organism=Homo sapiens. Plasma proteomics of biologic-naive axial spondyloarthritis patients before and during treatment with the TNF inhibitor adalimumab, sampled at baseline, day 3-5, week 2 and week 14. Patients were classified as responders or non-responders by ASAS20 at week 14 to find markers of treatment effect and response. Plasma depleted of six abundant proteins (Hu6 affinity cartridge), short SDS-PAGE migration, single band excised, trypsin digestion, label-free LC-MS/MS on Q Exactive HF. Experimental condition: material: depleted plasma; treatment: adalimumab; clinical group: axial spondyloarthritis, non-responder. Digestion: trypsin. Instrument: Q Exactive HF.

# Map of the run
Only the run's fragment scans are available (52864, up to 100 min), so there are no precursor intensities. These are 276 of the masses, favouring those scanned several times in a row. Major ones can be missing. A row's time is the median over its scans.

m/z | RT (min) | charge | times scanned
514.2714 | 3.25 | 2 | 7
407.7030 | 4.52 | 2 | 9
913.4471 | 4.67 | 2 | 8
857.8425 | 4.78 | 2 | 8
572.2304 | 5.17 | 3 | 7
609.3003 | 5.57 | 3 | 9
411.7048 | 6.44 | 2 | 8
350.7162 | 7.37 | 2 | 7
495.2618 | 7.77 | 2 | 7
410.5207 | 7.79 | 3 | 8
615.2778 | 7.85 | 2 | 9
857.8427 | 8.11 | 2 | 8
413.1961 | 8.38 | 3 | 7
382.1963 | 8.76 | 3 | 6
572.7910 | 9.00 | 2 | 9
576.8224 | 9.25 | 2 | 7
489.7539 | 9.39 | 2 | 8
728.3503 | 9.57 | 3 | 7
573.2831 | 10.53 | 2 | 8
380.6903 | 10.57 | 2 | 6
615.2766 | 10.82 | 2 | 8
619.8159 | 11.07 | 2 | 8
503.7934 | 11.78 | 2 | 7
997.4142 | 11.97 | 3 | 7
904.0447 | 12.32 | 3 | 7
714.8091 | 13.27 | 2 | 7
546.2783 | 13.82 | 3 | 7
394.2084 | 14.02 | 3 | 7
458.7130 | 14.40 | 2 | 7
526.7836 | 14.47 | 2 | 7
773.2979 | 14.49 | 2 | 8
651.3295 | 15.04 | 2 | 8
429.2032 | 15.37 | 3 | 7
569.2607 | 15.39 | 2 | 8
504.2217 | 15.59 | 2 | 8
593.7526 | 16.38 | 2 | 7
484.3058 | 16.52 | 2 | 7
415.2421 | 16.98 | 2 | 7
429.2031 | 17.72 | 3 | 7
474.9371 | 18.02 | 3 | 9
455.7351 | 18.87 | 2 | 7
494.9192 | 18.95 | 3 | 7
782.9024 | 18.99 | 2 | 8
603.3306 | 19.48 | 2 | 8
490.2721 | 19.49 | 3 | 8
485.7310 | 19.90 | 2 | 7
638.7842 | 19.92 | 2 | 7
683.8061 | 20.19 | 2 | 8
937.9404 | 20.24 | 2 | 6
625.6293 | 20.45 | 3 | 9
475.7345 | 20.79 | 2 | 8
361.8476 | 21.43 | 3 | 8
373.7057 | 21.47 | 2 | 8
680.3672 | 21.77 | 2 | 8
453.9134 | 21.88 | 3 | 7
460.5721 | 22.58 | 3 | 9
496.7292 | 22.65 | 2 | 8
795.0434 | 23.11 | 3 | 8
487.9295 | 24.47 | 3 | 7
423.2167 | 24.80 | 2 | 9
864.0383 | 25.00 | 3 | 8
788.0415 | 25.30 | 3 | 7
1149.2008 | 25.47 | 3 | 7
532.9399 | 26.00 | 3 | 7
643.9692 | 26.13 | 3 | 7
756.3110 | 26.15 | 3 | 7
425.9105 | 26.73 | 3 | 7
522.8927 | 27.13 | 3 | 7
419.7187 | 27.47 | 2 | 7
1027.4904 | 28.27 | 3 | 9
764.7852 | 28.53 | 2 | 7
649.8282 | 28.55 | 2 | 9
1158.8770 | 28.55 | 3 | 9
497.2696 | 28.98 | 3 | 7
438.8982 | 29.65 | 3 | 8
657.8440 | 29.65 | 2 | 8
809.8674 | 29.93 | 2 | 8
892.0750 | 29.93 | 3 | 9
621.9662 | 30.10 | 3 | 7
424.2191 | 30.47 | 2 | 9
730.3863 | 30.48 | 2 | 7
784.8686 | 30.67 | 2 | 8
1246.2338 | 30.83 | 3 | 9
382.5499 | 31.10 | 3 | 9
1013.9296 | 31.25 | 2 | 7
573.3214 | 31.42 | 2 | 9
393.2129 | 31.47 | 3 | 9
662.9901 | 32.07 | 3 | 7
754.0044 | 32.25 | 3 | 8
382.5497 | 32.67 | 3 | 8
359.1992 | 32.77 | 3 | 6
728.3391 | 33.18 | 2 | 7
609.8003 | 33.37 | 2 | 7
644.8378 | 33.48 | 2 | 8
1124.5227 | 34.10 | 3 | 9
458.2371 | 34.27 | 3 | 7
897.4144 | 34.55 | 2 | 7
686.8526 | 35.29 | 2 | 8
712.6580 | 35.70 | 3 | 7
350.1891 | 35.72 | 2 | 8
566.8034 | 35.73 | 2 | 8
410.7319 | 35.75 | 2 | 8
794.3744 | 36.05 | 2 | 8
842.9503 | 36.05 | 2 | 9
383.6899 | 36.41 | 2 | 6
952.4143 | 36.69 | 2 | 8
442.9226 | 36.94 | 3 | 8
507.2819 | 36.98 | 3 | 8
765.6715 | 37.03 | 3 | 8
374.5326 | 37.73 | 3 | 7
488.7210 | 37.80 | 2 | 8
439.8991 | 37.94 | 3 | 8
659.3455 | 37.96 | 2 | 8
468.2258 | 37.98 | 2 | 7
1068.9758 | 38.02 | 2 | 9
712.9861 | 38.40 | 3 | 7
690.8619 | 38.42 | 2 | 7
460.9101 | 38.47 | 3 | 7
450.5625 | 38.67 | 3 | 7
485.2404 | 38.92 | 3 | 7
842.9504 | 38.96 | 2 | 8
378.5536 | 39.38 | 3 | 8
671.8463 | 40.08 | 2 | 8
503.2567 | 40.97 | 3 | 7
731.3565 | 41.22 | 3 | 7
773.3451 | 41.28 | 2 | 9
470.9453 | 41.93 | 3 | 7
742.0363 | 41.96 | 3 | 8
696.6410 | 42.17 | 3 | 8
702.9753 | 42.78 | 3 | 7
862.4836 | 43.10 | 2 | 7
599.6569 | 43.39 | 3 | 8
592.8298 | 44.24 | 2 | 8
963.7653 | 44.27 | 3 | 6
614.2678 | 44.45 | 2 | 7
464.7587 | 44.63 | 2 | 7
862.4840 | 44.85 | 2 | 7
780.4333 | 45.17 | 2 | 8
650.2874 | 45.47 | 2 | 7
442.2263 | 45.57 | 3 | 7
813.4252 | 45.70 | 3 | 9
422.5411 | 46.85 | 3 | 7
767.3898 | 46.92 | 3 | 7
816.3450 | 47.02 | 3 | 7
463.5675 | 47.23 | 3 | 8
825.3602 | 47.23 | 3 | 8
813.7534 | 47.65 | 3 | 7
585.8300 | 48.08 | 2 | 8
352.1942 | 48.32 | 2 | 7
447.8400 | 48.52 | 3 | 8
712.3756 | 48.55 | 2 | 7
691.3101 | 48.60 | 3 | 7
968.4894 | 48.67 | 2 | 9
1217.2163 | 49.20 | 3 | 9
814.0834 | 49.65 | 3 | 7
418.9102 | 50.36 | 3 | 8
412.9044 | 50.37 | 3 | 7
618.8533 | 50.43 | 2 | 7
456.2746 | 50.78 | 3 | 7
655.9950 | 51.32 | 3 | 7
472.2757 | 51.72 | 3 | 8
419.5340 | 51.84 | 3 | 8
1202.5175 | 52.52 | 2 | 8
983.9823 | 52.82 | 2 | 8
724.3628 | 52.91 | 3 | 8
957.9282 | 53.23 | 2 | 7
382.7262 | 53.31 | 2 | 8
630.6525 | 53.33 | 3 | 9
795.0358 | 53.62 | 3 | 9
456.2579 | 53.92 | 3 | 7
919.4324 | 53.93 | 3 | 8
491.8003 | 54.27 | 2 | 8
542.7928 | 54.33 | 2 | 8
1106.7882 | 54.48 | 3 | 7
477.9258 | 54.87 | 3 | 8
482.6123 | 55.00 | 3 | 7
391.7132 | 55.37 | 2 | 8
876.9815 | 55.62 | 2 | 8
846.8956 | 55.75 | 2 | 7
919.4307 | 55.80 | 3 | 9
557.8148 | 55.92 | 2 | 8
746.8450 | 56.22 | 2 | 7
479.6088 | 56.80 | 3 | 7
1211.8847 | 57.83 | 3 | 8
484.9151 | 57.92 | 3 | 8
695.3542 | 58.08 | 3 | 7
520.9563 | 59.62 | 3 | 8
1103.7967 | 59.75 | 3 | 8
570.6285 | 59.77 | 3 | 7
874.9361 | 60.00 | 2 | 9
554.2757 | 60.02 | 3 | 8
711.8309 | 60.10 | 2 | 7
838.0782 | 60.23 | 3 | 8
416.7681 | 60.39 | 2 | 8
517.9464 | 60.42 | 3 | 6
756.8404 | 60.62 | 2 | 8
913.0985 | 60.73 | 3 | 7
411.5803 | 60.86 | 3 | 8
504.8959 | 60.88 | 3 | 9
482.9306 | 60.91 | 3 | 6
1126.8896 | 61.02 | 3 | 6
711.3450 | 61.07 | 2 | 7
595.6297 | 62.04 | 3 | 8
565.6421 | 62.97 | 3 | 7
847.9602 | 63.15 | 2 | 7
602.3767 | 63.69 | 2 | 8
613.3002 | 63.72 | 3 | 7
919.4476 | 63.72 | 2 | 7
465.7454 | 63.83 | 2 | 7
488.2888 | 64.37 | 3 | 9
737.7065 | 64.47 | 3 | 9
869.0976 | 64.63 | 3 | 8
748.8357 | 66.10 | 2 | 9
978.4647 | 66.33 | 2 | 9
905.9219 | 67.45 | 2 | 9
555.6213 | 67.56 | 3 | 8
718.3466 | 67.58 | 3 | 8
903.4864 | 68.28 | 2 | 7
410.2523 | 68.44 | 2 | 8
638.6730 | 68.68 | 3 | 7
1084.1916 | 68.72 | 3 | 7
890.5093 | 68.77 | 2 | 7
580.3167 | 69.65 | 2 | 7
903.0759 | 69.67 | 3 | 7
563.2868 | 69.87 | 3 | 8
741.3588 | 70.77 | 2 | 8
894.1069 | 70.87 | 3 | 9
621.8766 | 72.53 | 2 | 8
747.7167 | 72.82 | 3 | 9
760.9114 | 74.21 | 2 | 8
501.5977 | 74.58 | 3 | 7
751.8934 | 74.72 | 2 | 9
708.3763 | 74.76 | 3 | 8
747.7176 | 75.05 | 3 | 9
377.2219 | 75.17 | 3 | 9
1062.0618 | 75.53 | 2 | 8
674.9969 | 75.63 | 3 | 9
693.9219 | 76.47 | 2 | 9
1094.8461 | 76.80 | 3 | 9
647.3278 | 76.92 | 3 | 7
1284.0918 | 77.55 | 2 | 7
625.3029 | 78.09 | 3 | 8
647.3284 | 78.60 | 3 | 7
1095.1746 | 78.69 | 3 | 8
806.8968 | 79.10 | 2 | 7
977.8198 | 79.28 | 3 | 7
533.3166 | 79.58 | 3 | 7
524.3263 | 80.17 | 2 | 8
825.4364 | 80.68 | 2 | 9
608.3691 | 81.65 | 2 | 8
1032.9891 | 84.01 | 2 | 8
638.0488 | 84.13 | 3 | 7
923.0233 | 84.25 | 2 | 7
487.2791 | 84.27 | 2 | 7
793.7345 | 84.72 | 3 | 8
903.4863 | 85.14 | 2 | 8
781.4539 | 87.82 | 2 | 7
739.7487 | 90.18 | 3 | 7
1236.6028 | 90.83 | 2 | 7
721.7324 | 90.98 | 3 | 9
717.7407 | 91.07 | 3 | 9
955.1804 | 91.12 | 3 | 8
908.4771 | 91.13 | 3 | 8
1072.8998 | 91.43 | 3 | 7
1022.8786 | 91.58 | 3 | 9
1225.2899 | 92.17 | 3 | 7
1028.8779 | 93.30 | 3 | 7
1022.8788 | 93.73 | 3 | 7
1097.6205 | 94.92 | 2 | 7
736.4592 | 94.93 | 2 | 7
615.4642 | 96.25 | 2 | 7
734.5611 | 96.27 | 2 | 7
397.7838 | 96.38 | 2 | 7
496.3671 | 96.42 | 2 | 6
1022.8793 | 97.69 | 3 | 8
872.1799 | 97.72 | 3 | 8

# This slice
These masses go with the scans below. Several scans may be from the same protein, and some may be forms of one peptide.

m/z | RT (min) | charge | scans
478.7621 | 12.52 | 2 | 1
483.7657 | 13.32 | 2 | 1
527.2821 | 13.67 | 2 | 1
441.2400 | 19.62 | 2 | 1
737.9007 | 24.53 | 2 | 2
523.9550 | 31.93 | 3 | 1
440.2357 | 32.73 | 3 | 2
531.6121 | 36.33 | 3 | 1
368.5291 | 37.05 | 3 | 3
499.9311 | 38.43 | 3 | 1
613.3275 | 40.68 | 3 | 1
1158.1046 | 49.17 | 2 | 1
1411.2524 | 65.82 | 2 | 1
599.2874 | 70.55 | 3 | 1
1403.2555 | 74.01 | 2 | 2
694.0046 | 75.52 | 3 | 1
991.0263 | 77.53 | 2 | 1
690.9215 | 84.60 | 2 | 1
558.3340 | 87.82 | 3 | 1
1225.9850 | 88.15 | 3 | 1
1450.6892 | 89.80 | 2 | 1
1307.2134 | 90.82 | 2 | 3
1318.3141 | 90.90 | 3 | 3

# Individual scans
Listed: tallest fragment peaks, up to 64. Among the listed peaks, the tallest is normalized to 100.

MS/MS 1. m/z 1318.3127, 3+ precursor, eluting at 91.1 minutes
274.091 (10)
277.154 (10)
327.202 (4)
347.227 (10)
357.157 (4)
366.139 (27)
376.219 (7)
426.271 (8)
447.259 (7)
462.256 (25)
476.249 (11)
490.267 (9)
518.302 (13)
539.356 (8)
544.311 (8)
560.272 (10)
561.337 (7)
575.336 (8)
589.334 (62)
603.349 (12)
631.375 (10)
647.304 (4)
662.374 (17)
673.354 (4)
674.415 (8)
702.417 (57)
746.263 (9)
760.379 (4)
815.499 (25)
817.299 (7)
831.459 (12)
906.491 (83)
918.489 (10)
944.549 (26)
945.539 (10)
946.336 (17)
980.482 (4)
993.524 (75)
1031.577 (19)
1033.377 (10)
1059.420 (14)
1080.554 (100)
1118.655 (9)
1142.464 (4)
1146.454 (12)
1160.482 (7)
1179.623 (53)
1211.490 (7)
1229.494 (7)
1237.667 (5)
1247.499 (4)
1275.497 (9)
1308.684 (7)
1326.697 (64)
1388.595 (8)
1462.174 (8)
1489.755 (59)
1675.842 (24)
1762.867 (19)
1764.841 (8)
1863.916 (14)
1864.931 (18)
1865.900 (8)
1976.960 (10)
Fragment assignments: 347.227 -> y3, 462.256 -> y4, 575.336 -> y5, 662.374 -> y6, 906.491 -> y8, 993.524 -> y9, 1080.554 -> y10, 1179.623 -> y11, 1326.697 -> y12, 1489.755 -> y13, 1675.842 -> y14, 1762.867 -> y15, 1863.916 -> y16, 277.154 -> b2, 376.219 -> b3, 447.259 -> b4, 518.302 -> b5, 589.334 -> b6, 702.417 -> b7, 815.499 -> b8, 944.549 -> b9, 1031.577 -> b10, 1308.684 -> y12-H2O, 980.482 -> y17-NH3²⁺, 561.337 -> a6, 1976.960 -> precursor²⁺, 327.202 -> internal-AAAI, 560.272 -> internal-PFSLD, 673.354 -> internal-PFSLDL, 1864.931 -> y16 13C
Best candidate: LYVAAAIIESPGGEM(+15.99)EEAELTSWYFVSSPFSLDLSK - 98%

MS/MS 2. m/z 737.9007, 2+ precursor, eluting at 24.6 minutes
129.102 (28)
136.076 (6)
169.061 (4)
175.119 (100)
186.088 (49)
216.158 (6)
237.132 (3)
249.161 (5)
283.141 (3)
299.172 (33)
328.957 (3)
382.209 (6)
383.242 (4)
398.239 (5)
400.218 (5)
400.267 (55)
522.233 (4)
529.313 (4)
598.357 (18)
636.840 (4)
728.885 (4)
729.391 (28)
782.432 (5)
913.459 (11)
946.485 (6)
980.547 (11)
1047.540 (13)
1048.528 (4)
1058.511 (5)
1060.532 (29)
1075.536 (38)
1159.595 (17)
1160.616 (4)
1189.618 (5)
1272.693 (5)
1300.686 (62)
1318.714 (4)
Fragment assignments: 175.119 -> y1, 400.267 -> y3, 529.313 -> y4, 186.088 -> b2, 299.172 -> b3, 398.239 -> b4, 946.485 -> b8, 1075.536 -> b9, 1300.686 -> b11, 383.242 -> y3-NH3, 782.432 -> y6-NH3, 1060.532 -> y8-NH3, 1159.595 -> y9-NH3, 1272.693 -> y10-NH3, 169.061 -> b2-NH3, 1058.511 -> b9-NH3, 1047.540 -> a9, 729.391 -> precursor-NH3²⁺
Best candidate: GQIVFMNREPKR - 99%

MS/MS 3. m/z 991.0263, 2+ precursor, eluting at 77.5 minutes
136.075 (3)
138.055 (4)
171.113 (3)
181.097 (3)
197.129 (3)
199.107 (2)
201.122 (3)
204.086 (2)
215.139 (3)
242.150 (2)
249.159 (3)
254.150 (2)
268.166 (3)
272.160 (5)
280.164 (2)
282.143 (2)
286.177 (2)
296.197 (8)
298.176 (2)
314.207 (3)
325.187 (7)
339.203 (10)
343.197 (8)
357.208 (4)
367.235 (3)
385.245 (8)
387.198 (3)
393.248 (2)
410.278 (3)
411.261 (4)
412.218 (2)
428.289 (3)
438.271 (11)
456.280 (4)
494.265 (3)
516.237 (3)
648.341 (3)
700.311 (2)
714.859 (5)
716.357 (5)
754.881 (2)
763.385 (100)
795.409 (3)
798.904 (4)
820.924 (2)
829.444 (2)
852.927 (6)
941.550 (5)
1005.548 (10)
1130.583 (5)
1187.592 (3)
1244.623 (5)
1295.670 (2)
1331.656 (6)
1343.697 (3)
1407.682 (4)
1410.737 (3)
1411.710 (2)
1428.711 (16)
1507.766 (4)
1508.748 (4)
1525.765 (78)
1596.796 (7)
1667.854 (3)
Fragment assignments: 387.198 -> y3, 516.237 -> y4, 716.357 -> y6, 829.444 -> y7, 1130.583 -> y10, 1187.592 -> y11, 1244.623 -> y12, 1331.656 -> y13, 1428.711 -> y14, 714.859 -> y14²⁺, 1525.765 -> y15, 763.385 -> y15²⁺, 1596.796 -> y16, 798.904 -> y16²⁺, 1667.854 -> y17, 215.139 -> b2, 314.207 -> b3, 385.245 -> b4, 456.280 -> b5, 1507.766 -> y15-H2O, 1508.748 -> y15-NH3, 197.129 -> b2-H2O, 296.197 -> b3-H2O, 367.235 -> b4-H2O, 438.271 -> b5-H2O, 428.289 -> a5, 171.113 -> internal-VA, 201.122 -> internal-TV, 242.150 -> internal-VAA, 254.150 -> internal-TVA-H2O, 272.160 -> internal-TVA, 282.143 -> internal-PPS, 339.203 -> internal-VAAP, 343.197 -> internal-TVAA
Best candidate: LTVAAPPSGGPGFLSIERPD - 99%

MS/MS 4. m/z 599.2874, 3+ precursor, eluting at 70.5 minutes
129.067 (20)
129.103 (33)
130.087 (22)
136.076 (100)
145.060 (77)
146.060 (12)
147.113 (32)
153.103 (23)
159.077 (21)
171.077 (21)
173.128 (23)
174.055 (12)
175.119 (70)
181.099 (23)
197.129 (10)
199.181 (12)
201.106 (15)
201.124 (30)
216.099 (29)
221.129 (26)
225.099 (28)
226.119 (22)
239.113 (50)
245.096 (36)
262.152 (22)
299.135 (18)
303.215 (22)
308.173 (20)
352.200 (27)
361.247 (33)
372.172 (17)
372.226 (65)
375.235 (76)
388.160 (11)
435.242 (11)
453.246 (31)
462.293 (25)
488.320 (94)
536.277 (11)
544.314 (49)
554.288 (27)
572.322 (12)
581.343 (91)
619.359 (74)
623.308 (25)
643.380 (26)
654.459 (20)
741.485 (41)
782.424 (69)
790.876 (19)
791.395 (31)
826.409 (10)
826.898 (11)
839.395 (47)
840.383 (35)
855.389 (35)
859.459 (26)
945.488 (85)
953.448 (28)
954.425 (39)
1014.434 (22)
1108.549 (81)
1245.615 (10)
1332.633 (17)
Fragment assignments: 175.119 -> y1, 262.152 -> y2, 375.235 -> y3, 488.320 -> y4, 619.359 -> y5, 782.424 -> y6, 945.488 -> y7, 1108.549 -> y8, 1245.615 -> y9, 623.308 -> y9²⁺, 1332.633 -> y10, 790.876 -> y12²⁺, 826.409 -> y13²⁺, 145.060 -> b2, 216.099 -> b3, 1014.434 -> b9, 299.135 -> b4-H2O, 129.067 -> internal-GA, 173.128 -> internal-LS-CO, 201.124 -> internal-LS, 225.099 -> internal-SH, 388.160 -> internal-SHY, 136.076 -> imm Y
Best candidate: SGATFSHYYYMILSR - 99%

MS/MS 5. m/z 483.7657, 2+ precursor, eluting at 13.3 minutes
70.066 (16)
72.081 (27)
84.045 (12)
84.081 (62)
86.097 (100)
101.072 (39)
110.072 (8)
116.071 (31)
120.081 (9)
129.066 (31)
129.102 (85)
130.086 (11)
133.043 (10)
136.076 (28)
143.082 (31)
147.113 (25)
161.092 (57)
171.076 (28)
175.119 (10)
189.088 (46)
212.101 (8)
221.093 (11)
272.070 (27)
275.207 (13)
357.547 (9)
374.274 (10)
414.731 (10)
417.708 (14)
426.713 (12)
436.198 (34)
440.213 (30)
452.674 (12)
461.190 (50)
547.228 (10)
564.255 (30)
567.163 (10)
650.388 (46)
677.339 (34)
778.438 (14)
Fragment assignments: 147.113 -> y1, 275.207 -> y2, 374.274 -> y3, 650.388 -> y5, 778.438 -> y6, 189.088 -> b2, 129.102 -> y1-H2O, 130.086 -> y1-NH3, 171.076 -> b2-H2O, 161.092 -> a2, 72.081 -> imm V, 84.045 -> imm E-H2O, 84.081 -> imm K-NH3, 101.072 -> imm Q, 120.081 -> imm F
Best candidate: STQFEVKK - 99%

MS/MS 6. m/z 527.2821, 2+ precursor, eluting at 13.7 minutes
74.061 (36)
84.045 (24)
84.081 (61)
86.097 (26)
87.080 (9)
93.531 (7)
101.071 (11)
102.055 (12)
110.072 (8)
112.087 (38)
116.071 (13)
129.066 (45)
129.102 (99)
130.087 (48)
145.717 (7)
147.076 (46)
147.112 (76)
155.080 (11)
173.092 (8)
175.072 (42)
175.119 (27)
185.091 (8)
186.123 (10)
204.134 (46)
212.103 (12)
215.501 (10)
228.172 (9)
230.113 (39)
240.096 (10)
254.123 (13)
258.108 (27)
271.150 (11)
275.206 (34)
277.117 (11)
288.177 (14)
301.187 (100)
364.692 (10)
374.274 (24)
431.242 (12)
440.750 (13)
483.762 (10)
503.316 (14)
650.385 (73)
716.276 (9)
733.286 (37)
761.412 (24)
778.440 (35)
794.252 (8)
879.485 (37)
Relative to scan 5, the neutral mass is about 87.03 Da heavier. The peaks in common include scan 5's y1, y2, y3, y5 and y6.
Fragment assignments: 147.112 -> y1, 275.206 -> y2, 374.274 -> y3, 503.316 -> y4, 650.385 -> y5, 778.440 -> y6, 879.485 -> y7, 483.762 -> y8²⁺, 175.072 -> b2, 129.102 -> y1-H2O, 130.087 -> y1-NH3, 761.412 -> y6-NH3, 431.242 -> y7-H2O²⁺, 258.108 -> b3-H2O, 147.076 -> a2, 74.061 -> imm T, 84.045 -> imm E-H2O, 84.081 -> imm K-NH3, 101.071 -> imm Q, 102.055 -> imm E
Best candidate: SSTQFEVKK - 99%

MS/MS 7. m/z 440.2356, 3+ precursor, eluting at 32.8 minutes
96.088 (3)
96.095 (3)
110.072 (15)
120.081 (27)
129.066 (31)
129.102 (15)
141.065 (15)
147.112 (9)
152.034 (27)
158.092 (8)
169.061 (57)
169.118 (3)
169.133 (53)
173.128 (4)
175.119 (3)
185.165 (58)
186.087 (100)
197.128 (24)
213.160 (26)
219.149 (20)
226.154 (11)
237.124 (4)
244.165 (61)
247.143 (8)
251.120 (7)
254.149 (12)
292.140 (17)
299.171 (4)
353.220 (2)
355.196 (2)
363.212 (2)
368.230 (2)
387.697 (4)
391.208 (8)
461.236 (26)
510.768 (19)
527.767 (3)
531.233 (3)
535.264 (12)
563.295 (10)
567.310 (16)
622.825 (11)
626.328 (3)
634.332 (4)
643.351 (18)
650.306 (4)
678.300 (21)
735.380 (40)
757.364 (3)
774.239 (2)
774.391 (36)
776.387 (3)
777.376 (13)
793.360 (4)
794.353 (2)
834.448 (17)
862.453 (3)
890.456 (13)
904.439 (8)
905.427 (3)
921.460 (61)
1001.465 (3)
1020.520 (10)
Relative to scan 2, this peptide measures about 156.10 Da lighter. Shared peaks include that scan's b2 and b3. Shifted by that mass: that scan's y3 to 244.165 (y2 here).
Fragment assignments: 147.112 -> y1, 244.165 -> y2, 643.351 -> y5, 774.391 -> y6, 387.697 -> y6²⁺, 921.460 -> y7, 461.236 -> y7²⁺, 1020.520 -> y8, 510.768 -> y8²⁺, 567.310 -> y9²⁺, 186.087 -> b2, 299.171 -> b3, 129.102 -> y1-H2O, 226.154 -> y2-H2O, 355.196 -> y3-H2O, 626.328 -> y5-NH3, 757.364 -> y6-NH3, 904.439 -> y7-NH3, 622.825 -> y10-NH3²⁺, 169.061 -> b2-NH3, 158.092 -> a2, 185.165 -> internal-IV-CO, 213.160 -> internal-IV, 219.149 -> internal-VF-CO, 247.143 -> internal-VF, 531.233 -> internal-MNRE, 120.081 -> imm F
Best candidate: GQIVFMNREPK - 99%

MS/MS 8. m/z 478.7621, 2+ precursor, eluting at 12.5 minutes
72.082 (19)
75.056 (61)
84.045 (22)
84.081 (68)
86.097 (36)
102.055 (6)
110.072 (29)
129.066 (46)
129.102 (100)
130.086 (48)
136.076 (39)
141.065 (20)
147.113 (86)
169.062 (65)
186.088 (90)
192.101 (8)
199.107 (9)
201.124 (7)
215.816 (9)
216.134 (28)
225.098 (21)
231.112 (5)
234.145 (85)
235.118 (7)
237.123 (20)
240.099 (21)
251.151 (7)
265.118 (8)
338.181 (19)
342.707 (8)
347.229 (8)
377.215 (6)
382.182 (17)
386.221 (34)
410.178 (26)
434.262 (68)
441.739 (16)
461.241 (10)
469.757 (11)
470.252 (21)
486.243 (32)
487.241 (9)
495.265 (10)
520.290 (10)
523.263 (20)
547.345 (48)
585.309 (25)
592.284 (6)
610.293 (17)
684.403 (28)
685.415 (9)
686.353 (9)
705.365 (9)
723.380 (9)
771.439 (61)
Fragment assignments: 147.113 -> y1, 234.145 -> y2, 347.229 -> y3, 434.262 -> y4, 547.345 -> y5, 684.403 -> y6, 342.707 -> y6²⁺, 771.439 -> y7, 386.221 -> y7²⁺, 186.088 -> b2, 410.178 -> b4, 523.263 -> b5, 610.293 -> b6, 723.380 -> b7, 129.102 -> y1-H2O, 130.086 -> y1-NH3, 216.134 -> y2-H2O, 377.215 -> y7-H2O²⁺, 441.739 -> y8-NH3²⁺, 169.062 -> b2-NH3, 592.284 -> b6-H2O, 705.365 -> b7-H2O, 382.182 -> a4, 495.265 -> a5, 469.757 -> precursor-H2O²⁺, 470.252 -> precursor-NH3²⁺, 201.124 -> internal-IS, 225.098 -> internal-SH, 251.151 -> internal-HI, 338.181 -> internal-SHI, 84.045 -> imm Q-NH3, 84.081 -> imm K-NH3, 86.097 -> imm L/I, 110.072 -> imm H
Best candidate: GQSHISLSK - 99%

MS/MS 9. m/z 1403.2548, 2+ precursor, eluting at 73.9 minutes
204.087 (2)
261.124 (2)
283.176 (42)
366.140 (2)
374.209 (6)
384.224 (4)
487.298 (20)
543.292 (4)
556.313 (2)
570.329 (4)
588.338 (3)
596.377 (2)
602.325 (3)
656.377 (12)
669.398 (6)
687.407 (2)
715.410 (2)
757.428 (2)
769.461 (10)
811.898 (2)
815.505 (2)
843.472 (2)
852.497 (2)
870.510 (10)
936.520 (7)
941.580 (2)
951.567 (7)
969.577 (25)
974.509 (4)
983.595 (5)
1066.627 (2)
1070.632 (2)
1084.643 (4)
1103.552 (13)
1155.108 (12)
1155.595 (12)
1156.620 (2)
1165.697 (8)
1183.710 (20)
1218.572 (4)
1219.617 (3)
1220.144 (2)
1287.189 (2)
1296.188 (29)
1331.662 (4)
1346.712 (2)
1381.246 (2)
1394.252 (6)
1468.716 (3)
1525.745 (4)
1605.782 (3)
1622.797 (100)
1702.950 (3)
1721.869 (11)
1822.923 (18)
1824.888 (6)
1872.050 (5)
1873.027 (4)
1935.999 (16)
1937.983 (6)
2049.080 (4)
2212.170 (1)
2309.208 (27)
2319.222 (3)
Fragment assignments: 487.298 -> y4, 602.325 -> y5, 715.410 -> y6, 843.472 -> y7, 974.509 -> y8, 1103.552 -> y9, 1218.572 -> y10, 1331.662 -> y11, 1468.716 -> y12, 1525.745 -> y13, 1622.797 -> y14, 811.898 -> y14²⁺, 1721.869 -> y15, 1822.923 -> y16, 1935.999 -> y17, 2049.080 -> y18, 2212.170 -> y19, 2309.208 -> y20, 1155.108 -> y20²⁺, 1296.188 -> y23²⁺, 1346.712 -> y24²⁺, 757.428 -> b7, 870.510 -> b8, 983.595 -> b9, 1084.643 -> b10, 1183.710 -> b11, 669.398 -> b13²⁺, 1702.950 -> b16, 2319.222 -> b21, 1605.782 -> y14-NH3, 1287.189 -> y23-H2O²⁺, 852.497 -> b8-H2O, 1066.627 -> b10-H2O, 1165.697 -> b11-H2O, 1394.252 -> precursor-H2O²⁺, 261.124 -> internal-PY, 283.176 -> internal-PGK, 374.209 -> internal-PYI, 384.224 -> internal-TPGK, 543.292 -> internal-PGKPY, 588.338 -> internal-PYILT, 656.377 -> internal-PGKPYI, 687.407 -> internal-PYILTV
Best candidate: ITPGKPYILTVPGHLDEMQLDIQAR - 99%

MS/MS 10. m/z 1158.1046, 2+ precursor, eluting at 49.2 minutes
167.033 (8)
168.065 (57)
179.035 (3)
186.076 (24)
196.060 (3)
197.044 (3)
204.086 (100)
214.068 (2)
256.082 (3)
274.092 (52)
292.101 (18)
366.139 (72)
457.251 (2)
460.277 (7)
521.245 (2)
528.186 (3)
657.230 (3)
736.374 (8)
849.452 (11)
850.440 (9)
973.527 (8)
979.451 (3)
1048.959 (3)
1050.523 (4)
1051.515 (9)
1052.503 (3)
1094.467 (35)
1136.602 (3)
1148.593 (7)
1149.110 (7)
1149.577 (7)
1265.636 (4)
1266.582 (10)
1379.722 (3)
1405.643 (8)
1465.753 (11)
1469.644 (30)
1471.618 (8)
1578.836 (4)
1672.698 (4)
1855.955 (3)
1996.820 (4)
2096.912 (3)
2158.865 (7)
Fragment assignments: 460.277 -> y4, 850.440 -> y7, 1050.523 -> y9, 1265.636 -> y11, 1465.753 -> y13, 1578.836 -> y14, 1051.515 -> y19²⁺, 736.374 -> b7, 849.452 -> b8, 1136.602 -> b11, 1148.593 -> precursor-H2O²⁺, 1149.110 -> precursor-NH3²⁺
Best candidate: LVNGQSHISLSKAEFQDALEK picked at isotope +1 - 90%

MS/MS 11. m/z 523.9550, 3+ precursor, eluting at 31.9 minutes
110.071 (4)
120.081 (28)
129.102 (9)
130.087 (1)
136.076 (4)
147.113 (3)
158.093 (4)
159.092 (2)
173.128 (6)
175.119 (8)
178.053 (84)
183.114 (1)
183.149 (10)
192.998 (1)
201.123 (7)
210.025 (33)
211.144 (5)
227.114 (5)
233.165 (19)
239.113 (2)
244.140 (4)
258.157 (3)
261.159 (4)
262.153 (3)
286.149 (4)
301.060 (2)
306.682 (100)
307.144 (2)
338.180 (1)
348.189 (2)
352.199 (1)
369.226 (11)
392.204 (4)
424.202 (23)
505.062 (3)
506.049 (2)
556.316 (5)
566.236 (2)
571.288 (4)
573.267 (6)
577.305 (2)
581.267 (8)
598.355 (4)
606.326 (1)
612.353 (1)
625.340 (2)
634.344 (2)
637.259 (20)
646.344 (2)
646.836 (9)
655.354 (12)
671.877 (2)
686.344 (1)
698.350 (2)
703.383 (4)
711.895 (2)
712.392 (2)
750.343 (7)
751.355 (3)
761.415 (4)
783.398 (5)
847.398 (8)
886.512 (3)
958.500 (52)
Fragment assignments: 175.119 -> y1, 369.226 -> y3, 612.353 -> y5, 306.682 -> y5²⁺, 655.354 -> y11²⁺, 711.895 -> y12²⁺, 261.159 -> b2, 348.189 -> b3, 958.500 -> b8, 158.093 -> y1-NH3, 352.199 -> y3-NH3, 646.344 -> y11-H2O²⁺, 646.836 -> y11-NH3²⁺, 703.383 -> y12-NH3²⁺, 233.165 -> a2, 173.128 -> internal-LS-CO, 183.114 -> internal-LS-H2O, 201.123 -> internal-LS, 244.140 -> internal-SR, 258.157 -> internal-ER-CO, 286.149 -> internal-ER, 120.081 -> imm F, 712.392 -> y12²⁺ 13C
Best candidate: FLSIERPDSRPPR - 99%

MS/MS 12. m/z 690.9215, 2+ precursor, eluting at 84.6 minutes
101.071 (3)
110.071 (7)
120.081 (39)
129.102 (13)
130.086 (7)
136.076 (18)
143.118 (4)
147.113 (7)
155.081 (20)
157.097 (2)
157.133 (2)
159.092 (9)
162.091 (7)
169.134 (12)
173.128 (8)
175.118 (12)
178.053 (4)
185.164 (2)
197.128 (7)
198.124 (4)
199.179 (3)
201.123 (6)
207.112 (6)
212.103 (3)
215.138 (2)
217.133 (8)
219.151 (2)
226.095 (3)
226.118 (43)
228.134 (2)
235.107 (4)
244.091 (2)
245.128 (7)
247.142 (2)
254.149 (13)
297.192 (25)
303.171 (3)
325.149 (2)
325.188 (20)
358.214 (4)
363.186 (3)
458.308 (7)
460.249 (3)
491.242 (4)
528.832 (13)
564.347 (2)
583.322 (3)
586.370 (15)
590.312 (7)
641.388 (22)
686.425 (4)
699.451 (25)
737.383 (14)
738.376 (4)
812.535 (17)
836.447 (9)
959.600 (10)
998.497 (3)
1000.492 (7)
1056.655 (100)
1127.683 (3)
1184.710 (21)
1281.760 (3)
Fragment assignments: 175.118 -> y1, 458.308 -> y4, 586.370 -> y5, 699.451 -> y6, 812.535 -> y7, 959.600 -> y8, 1056.655 -> y9, 528.832 -> y9²⁺, 1127.683 -> y10, 564.347 -> y10²⁺, 1184.710 -> y11, 1281.760 -> y12, 641.388 -> y12²⁺, 197.128 -> b2, 254.149 -> b3, 325.188 -> b4, 169.134 -> a2, 297.192 -> a4, 155.081 -> internal-PG, 217.133 -> internal-PF-CO, 226.118 -> internal-PGA, 245.128 -> internal-PF, 358.214 -> internal-PFL, 583.322 -> internal-PGAPFL, 101.071 -> imm Q, 120.081 -> imm F
Best candidate: VPGAPFLLQALVR - 99%

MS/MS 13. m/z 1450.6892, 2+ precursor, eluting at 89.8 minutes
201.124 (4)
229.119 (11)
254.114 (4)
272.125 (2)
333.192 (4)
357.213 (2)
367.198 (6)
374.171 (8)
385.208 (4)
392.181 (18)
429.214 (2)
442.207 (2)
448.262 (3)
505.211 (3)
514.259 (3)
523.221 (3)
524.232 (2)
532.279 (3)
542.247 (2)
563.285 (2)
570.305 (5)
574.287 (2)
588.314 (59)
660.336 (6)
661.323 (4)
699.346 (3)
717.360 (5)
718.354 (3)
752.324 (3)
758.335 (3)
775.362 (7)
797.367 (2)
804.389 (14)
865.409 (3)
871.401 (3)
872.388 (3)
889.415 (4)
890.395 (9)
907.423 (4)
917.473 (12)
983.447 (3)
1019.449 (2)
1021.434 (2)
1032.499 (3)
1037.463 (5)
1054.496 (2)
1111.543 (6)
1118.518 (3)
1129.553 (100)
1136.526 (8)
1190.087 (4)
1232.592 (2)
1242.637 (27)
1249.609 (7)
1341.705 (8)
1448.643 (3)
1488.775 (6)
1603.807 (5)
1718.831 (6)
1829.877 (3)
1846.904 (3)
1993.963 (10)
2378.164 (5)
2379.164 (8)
Fragment assignments: 333.192 -> y2, 588.314 -> y5, 717.360 -> y6, 804.389 -> y7, 917.473 -> y8, 1032.499 -> y9, 1129.553 -> y10, 1242.637 -> y11, 1341.705 -> y12, 1488.775 -> y13, 1603.807 -> y14, 1718.831 -> y15, 1993.963 -> y17, 2378.164 -> y21, 229.119 -> b2, 392.181 -> b3, 523.221 -> b4, 907.423 -> b8, 1054.496 -> b9, 570.305 -> y5-H2O, 699.346 -> y6-H2O, 1111.543 -> y10-H2O, 374.171 -> b3-H2O, 505.211 -> b4-H2O, 889.415 -> b8-H2O, 201.124 -> a2, 254.114 -> internal-PSS-H2O, 272.125 -> internal-PSS, 385.208 -> internal-PSSI, 442.207 -> internal-PGTW, 532.279 -> internal-PSSIF, 542.247 -> internal-PDISE, 660.336 -> internal-PSSIFQ, 2379.164 -> y21 13C
Best candidate: EVYMPSSIFQDDFVIPDISEPGTWK - 99%

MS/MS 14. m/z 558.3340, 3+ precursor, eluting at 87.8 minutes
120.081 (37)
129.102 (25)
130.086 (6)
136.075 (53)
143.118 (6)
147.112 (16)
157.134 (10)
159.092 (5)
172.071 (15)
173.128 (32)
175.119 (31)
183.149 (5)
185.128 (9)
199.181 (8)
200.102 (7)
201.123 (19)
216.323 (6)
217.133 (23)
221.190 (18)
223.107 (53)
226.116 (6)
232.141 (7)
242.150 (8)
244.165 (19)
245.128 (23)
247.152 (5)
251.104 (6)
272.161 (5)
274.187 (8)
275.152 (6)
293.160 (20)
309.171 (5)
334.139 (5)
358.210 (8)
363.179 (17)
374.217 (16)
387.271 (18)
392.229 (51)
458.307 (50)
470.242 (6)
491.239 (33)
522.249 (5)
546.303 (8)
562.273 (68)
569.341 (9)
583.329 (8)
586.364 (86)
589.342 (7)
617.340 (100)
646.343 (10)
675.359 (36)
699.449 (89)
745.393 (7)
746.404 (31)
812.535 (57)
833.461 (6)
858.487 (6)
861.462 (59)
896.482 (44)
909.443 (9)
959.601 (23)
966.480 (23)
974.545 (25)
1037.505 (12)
Compared with scan 12, the neutral mass is about 292.15 Da heavier. The peaks in common include scan 12's y1, y4, y5, y6, y7 and y8. Shifted by that mass: scan 12's b3 to 546.303 (b5 here), b4 to 617.340 (b6 here).
Fragment assignments: 175.119 -> y1, 274.187 -> y2, 387.271 -> y3, 458.307 -> y4, 586.364 -> y5, 699.449 -> y6, 812.535 -> y7, 959.601 -> y8, 293.160 -> b2, 392.229 -> b3, 546.303 -> b5, 617.340 -> b6, 309.171 -> b6²⁺, 861.462 -> b8, 974.545 -> b9, 569.341 -> y5-NH3, 275.152 -> b2-H2O, 374.217 -> b3-H2O, 589.342 -> a6, 833.461 -> a8, 157.134 -> internal-AL-CO, 185.128 -> internal-AL, 200.102 -> internal-QA, 217.133 -> internal-PF-CO, 226.116 -> internal-PGA, 242.150 -> internal-LQ, 245.128 -> internal-PF, 358.210 -> internal-PFL, 470.242 -> internal-PGAPF, 120.081 -> imm F
Best candidate: (+42.01)-HLVPGAPFLLQALVR - 65%

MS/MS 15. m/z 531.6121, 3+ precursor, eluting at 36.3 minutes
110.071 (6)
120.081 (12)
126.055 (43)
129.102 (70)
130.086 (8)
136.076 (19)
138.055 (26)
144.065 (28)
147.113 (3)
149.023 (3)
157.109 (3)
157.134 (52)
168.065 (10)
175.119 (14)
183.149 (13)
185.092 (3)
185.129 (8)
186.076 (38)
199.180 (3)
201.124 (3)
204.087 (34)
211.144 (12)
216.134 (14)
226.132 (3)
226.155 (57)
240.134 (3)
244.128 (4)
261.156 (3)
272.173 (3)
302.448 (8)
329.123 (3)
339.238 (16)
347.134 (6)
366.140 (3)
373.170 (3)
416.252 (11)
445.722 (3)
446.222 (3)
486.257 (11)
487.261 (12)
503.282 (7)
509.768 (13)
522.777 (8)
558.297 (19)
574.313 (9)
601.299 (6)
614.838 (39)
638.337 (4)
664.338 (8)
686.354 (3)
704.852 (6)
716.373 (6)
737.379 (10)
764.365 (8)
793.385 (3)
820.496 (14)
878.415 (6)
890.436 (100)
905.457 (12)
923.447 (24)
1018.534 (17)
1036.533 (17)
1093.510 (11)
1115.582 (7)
Fragment assignments: 147.113 -> y1, 416.252 -> y4, 503.282 -> y5, 737.379 -> y7, 923.447 -> y9, 1036.533 -> y10, 704.852 -> y13²⁺, 185.129 -> b2, 129.102 -> y1-H2O, 130.086 -> y1-NH3, 201.124 -> y2-NH3, 486.257 -> y5-NH3, 509.768 -> y10-H2O²⁺, 638.337 -> y12-H2O²⁺, 157.134 -> a2, 373.170 -> internal-N(+0.98)EK, 136.076 -> imm Y
Best candidate: AIN(+0.98)EKLGQ(+0.98)YASPTAK - 95%

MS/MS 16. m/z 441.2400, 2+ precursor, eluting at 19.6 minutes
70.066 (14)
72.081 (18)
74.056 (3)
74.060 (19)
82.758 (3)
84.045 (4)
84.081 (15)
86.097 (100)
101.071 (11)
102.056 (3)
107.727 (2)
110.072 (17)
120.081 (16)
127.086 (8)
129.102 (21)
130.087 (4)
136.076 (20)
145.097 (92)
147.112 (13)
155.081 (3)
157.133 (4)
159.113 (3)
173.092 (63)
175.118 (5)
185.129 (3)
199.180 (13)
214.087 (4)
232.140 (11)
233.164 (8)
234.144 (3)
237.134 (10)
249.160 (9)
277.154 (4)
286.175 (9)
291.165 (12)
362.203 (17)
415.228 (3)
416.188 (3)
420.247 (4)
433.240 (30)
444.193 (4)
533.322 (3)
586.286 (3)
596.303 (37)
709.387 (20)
Fragment assignments: 147.112 -> y1, 234.144 -> y2, 291.165 -> y3, 362.203 -> y4, 433.240 -> y5, 596.303 -> y6, 709.387 -> y7, 173.092 -> b2, 286.175 -> b3, 129.102 -> y1-H2O, 130.087 -> y1-NH3, 415.228 -> y5-H2O, 155.081 -> b2-H2O, 74.060 -> a1, 145.097 -> a2, 157.133 -> internal-AL-CO, 185.129 -> internal-AL, 249.160 -> internal-LY-CO, 277.154 -> internal-LY, 84.081 -> imm K-NH3, 86.097 -> imm L/I, 136.076 -> imm Y
Best candidate: TALYAAGSK - 99%

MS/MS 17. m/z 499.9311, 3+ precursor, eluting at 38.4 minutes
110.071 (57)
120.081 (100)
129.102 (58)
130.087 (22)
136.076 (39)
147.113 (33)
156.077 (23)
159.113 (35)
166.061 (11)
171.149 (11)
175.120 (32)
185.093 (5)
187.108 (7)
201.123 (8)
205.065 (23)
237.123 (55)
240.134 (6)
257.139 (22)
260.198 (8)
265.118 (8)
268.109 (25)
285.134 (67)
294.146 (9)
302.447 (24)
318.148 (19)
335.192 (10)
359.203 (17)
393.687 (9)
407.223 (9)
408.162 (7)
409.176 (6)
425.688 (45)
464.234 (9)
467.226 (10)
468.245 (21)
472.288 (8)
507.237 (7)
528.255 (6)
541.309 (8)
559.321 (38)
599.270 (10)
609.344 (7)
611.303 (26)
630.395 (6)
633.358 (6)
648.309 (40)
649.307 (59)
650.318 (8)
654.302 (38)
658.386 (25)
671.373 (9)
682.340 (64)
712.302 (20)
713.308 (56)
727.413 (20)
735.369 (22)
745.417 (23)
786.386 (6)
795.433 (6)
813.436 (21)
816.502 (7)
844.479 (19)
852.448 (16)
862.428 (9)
Fragment assignments: 156.077 -> y1, 408.162 -> y3, 507.237 -> y4, 654.302 -> y5, 472.288 -> b4, 559.321 -> b5, 658.386 -> b6, 745.417 -> b7, 844.479 -> b8, 735.369 -> y6-H2O, 541.309 -> b5-H2O, 727.413 -> b7-H2O, 630.395 -> a6, 110.071 -> imm H, 120.081 -> imm F
Best candidate: RTLTSVSVFVDHH - 99%

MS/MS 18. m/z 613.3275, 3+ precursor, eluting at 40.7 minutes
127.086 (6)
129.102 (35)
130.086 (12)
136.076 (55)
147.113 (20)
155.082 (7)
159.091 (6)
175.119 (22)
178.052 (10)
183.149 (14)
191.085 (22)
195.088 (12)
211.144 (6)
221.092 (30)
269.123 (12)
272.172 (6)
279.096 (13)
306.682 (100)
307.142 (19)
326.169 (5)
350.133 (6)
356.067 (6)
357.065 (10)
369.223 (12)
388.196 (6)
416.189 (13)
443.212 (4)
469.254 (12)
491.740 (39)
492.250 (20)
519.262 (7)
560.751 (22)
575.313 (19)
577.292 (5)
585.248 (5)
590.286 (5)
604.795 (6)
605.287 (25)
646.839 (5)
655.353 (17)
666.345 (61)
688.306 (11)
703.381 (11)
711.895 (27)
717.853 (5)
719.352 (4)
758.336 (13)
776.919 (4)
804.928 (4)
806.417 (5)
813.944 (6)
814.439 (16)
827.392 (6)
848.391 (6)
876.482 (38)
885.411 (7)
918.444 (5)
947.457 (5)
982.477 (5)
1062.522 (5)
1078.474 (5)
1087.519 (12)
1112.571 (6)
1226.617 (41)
Compared with scan 11, this peptide measures about 268.12 Da heavier. Recurring here: scan 11's y1, y3, y5²⁺, y11²⁺ and y12²⁺. Moved by the same mass: scan 11's b8 to 1226.617 (b12 here).
Fragment assignments: 175.119 -> y1, 272.172 -> y2, 369.223 -> y3, 306.682 -> y5²⁺, 655.353 -> y11²⁺, 711.895 -> y12²⁺, 813.944 -> y14²⁺, 575.313 -> y15³⁺, 269.123 -> b4, 416.189 -> b5, 1226.617 -> b12, 806.417 -> y7-H2O, 646.839 -> y11-NH3²⁺, 703.381 -> y12-NH3²⁺, 776.919 -> y13-NH3²⁺, 804.928 -> y14-H2O²⁺, 388.196 -> a5
Best candidate: GGPGFLSIERPDSRPPR - 99%

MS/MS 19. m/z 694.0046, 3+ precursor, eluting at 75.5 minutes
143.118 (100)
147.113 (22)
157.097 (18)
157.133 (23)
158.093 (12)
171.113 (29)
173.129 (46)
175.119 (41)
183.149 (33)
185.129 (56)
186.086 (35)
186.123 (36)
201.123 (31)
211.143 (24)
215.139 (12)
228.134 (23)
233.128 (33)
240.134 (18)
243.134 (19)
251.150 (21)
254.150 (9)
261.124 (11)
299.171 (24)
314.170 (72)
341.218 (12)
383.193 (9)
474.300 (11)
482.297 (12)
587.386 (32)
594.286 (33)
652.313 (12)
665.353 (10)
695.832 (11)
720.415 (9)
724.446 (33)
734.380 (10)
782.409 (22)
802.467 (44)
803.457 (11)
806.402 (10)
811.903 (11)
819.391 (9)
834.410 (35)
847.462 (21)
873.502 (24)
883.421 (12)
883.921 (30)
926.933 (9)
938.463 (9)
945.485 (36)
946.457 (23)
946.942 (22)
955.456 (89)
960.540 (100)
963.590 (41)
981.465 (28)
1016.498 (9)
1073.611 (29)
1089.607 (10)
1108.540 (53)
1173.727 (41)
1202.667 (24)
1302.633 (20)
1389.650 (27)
Relative to scan 4, this peptide measures about 284.15 Da heavier. Recurring here: that scan's y1, y7 and y8.
Fragment assignments: 175.119 -> y1, 945.485 -> y7, 1108.540 -> y8, 1302.633 -> y9, 1389.650 -> y10, 819.391 -> y12²⁺, 883.421 -> y14²⁺, 926.933 -> y15²⁺, 955.456 -> y16²⁺, 171.113 -> b2, 228.134 -> b3, 158.093 -> y1-NH3, 946.942 -> y16-NH3²⁺, 143.118 -> a2
Best candidate: AVGSGATFSH(+57.02)YYYMILSR - 90%

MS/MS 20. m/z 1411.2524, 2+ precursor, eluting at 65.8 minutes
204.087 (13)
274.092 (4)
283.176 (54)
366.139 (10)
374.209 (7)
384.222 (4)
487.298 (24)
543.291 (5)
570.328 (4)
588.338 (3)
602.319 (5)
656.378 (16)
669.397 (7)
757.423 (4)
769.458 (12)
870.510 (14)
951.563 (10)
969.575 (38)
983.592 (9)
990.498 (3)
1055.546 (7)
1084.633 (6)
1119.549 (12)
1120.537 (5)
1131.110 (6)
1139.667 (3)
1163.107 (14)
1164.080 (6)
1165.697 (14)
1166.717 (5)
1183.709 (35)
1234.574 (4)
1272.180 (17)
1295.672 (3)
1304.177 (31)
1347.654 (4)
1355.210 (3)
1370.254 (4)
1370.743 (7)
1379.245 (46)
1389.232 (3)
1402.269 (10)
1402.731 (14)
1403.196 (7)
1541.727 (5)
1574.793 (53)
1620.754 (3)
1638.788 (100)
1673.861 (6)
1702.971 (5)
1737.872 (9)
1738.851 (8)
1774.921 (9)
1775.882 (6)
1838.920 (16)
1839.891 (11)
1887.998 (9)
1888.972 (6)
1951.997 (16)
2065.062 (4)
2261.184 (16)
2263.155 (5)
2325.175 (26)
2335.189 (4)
Compared with scan 9, the neutral mass is about 16.00 Da heavier. The peaks in common include that scan's b8, b9, b10, b11, b13²⁺, b16, y4 and y5. Shifted by that mass: scan 9's b21 to 2335.189, y8 to 990.498, y9 to 1119.549, y10 to 1234.574, y11 to 1347.654.
Fragment assignments: 374.209 -> y3, 487.298 -> y4, 602.319 -> y5, 990.498 -> y8, 1119.549 -> y9, 1234.574 -> y10, 1347.654 -> y11, 1541.727 -> y13, 1638.788 -> y14, 1737.872 -> y15, 1838.920 -> y16, 1951.997 -> y17, 2065.062 -> y18, 2325.175 -> y20, 1163.107 -> y20²⁺, 1304.177 -> y23²⁺, 757.423 -> b7, 870.510 -> b8, 983.592 -> b9, 1084.633 -> b10, 1183.709 -> b11, 669.397 -> b13²⁺, 1702.971 -> b16, 2335.189 -> b21, 1055.546 -> y9-CH4SO, 1574.793 -> y14-CH4SO, 1620.754 -> y14-H2O, 1673.861 -> y15-CH4SO, 1887.998 -> y17-CH4SO, 2261.184 -> y20-CH4SO, 1272.180 -> y23-CH4SO²⁺, 1295.672 -> y23-NH3²⁺, 1165.697 -> b11-H2O, 1379.245 -> precursor-CH4SO²⁺, 1402.269 -> precursor-H2O²⁺, 1402.731 -> precursor-NH3²⁺, 283.176 -> internal-PGK, 384.222 -> internal-TPGK, 543.291 -> internal-PGKPY, 588.338 -> internal-PYILT, 656.378 -> internal-PGKPYI
Best candidate: ITPGKPYILTVPGHLDEM(+15.99)QLDIQAR - 99%

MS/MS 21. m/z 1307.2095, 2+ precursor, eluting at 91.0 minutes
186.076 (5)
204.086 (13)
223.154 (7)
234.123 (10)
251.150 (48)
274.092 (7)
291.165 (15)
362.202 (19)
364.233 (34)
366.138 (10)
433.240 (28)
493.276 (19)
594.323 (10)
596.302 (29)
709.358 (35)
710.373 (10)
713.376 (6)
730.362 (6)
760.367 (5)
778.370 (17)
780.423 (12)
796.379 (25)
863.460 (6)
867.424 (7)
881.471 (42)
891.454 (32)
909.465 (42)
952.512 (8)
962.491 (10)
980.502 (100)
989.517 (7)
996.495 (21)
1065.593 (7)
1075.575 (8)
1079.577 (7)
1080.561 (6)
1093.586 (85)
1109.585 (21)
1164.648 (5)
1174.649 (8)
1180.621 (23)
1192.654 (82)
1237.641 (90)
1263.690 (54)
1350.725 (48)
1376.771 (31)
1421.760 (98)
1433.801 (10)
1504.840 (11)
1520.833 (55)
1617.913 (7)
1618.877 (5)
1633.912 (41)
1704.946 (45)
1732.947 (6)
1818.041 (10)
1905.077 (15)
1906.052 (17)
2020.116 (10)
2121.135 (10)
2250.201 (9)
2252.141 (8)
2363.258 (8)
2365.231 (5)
Against scan 16, this peptide measures about 1731.94 Da heavier. Recurring here: that scan's y3, y4, y5 and y6.
Fragment assignments: 291.165 -> y3, 362.202 -> y4, 433.240 -> y5, 596.302 -> y6, 780.423 -> y8, 881.471 -> y9, 996.495 -> y10, 1109.585 -> y11, 1180.621 -> y12, 1237.641 -> y13, 1350.725 -> y14, 1421.760 -> y15, 1520.833 -> y16, 1633.912 -> y17, 1704.946 -> y18, 1818.041 -> y19, 1905.077 -> y20, 2121.135 -> y22, 2250.201 -> y23, 2363.258 -> y24, 251.150 -> b2, 364.233 -> b3, 493.276 -> b4, 594.323 -> b5, 709.358 -> b6, 796.379 -> b7, 909.465 -> b8, 980.502 -> b9, 1093.586 -> b10, 1192.654 -> b11, 1263.690 -> b12, 1376.771 -> b13, 1433.801 -> b14, 1504.840 -> b15, 1617.913 -> b16, 1732.947 -> b17, 863.460 -> y9-H2O, 778.370 -> b7-H2O, 891.454 -> b8-H2O, 962.491 -> b9-H2O, 1075.575 -> b10-H2O, 1174.649 -> b11-H2O, 223.154 -> a2, 952.512 -> a9, 1065.593 -> a10
Best candidate: LHLETDSLALVALGALDTALYAAGSK - 99%

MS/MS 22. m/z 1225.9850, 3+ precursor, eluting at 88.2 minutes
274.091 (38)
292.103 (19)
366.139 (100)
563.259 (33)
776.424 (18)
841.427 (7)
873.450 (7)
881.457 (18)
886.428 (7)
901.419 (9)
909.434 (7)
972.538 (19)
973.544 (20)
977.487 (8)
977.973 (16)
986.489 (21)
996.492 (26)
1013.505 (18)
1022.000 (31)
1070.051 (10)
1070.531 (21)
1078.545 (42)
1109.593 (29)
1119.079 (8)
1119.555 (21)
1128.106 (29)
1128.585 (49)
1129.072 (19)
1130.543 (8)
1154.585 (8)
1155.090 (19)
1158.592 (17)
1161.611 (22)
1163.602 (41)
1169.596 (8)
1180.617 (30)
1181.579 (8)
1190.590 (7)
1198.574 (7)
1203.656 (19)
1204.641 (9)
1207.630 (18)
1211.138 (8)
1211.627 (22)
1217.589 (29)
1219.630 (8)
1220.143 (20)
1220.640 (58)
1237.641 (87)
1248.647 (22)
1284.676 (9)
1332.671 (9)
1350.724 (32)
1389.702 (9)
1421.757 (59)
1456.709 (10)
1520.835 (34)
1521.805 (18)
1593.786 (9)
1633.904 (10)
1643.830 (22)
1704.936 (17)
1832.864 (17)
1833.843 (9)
Relative to scan 21, the neutral mass is about 1062.53 Da heavier. Shared peaks include that scan's y11, y12, y13, y14, y15, y16, y17 and y18.
Fragment assignments: 881.457 -> y9, 996.492 -> y10, 1109.593 -> y11, 1180.617 -> y12, 1237.641 -> y13, 1350.724 -> y14, 1421.757 -> y15, 1520.835 -> y16, 1633.904 -> y17, 1704.936 -> y18, 563.259 -> b4, 886.428 -> b15²⁺, 986.489 -> b17²⁺, 1022.000 -> b18²⁺, 1078.545 -> b19²⁺, 1128.106 -> b20²⁺, 1163.602 -> b21²⁺, 1220.143 -> b22²⁺, 1248.647 -> b23²⁺, 1219.630 -> y13-H2O, 1158.592 -> b10-H2O, 977.487 -> b17-H2O²⁺, 977.973 -> b17-NH3²⁺, 1013.505 -> b18-NH3²⁺, 1070.051 -> b19-NH3²⁺, 1119.079 -> b20-H2O²⁺, 1119.555 -> b20-NH3²⁺, 1154.585 -> b21-H2O²⁺, 1155.090 -> b21-NH3²⁺, 1211.138 -> b22-H2O²⁺, 1211.627 -> b22-NH3²⁺, 1389.702 -> b26-NH3²⁺
Best candidate: QYRN(+0.98)GESVKLHLETDSLALVALGALDTALYAAGSK - 75% / Q(+0.98)YRNGESVKLHLETDSLALVALGALDTALYAAGSK - 10%
The peaks do not settle the modification site.

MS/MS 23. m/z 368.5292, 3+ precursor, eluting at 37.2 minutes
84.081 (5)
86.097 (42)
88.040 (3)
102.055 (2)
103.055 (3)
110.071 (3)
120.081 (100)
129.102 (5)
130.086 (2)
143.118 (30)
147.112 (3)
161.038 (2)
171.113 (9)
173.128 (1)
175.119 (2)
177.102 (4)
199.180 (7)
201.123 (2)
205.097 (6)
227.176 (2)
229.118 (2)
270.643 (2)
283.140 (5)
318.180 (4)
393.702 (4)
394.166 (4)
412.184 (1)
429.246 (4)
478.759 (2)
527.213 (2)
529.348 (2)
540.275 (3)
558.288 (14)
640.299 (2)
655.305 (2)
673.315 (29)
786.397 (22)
Fragment assignments: 147.112 -> y1, 429.246 -> y4, 558.288 -> y5, 673.315 -> y6, 786.397 -> y7, 393.702 -> y7²⁺, 478.759 -> y9²⁺, 205.097 -> b2, 318.180 -> b3, 129.102 -> y1-H2O, 130.086 -> y1-NH3, 540.275 -> y5-H2O, 270.643 -> y5-H2O²⁺, 655.305 -> y6-H2O, 177.102 -> a2, 143.118 -> internal-GL-CO, 171.113 -> internal-GL, 199.180 -> internal-LL-CO, 201.123 -> internal-LD-CO, 227.176 -> internal-LL, 229.118 -> internal-LD, 283.140 -> internal-D(-18.01)GK, 412.184 -> internal-ED(-18.01)GK, 84.081 -> imm K-NH3, 86.097 -> imm L/I, 88.040 -> imm D, 102.055 -> imm E, 120.081 -> imm F
Best candidate: FGLLDED(-18.01)GKK - 75% / FGLLDE(-18.01)DGKK - 10%
The peaks do not settle the modification site.

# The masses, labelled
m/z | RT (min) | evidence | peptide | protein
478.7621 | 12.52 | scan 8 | GQSHISLSK | C4B (or a close relative)
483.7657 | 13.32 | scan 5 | STQFEVKK | C4B (or a close relative)
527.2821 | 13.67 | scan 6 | SSTQFEVKK | C4B (or a close relative)
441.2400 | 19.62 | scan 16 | TALYAAGSK | C4B (or a close relative)
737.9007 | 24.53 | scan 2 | GQIVFMNREPKR | C4B (or a close relative)
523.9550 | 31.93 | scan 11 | FLSIERPDSRPPR | C4B (or a close relative)
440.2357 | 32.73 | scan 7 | GQIVFMNREPK | C4B (or a close relative)
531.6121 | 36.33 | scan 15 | AIN(+0.98)EKLGQ(+0.98)YASPTAK | C4B (or a close relative)
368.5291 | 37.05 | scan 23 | FGLLDED(-18.01)GKK (site uncertain) | C4B (or a close relative)
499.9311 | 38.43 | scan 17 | RTLTSVSVFVDHH | C4B (or a close relative)
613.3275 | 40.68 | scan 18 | GGPGFLSIERPDSRPPR | C4B (or a close relative)
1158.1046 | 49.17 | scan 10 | LVNGQSHISLSKAEFQDALEK picked at isotope +1 | C4B (or a close relative)
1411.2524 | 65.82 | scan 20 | ITPGKPYILTVPGHLDEM(+15.99)QLDIQAR | C4B (or a close relative)
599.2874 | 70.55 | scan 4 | SGATFSHYYYMILSR | C4B (or a close relative)
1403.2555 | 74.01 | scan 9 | ITPGKPYILTVPGHLDEMQLDIQAR | C4B (or a close relative)
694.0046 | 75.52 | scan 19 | AVGSGATFSH(+57.02)YYYMILSR | C4B (or a close relative)
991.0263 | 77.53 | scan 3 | LTVAAPPSGGPGFLSIERPD | C4B (or a close relative)
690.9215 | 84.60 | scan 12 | VPGAPFLLQALVR | C4B (or a close relative)
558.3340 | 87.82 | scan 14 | (+42.01)-HLVPGAPFLLQALVR (uncertain) | C4B (or a close relative), if the peptide is right
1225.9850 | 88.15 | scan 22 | QYRN(+0.98)GESVKLHLETDSLALVALGALDTALYAAGSK (site uncertain) | C4B (or a close relative)
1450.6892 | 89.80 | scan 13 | EVYMPSSIFQDDFVIPDISEPGTWK | C4B (or a close relative)
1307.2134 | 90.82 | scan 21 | LHLETDSLALVALGALDTALYAAGSK | C4B (or a close relative)
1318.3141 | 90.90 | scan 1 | LYVAAAIIESPGGEM(+15.99)EEAELTSWYFVSSPFSLDLSK | C4B (or a close relative)

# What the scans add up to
- Scans 1, 2, 3, 4, 5, 6, 7, 8, 9, 10, 11, 12, 13, 15, 16, 17, 18, 19, 20, 21, 22 and 23: 21 peptides of Complement C4-B (C4B, P0C0L5). These scans cover residues 190-214, 227-235, 245-269, 284-293, 305-325, 338-373, 379-391, 460-484, 495-536, 580-614 and 686-700 of its 1744 residues. Each could also come from a close relative. Scan 14 may belong here too.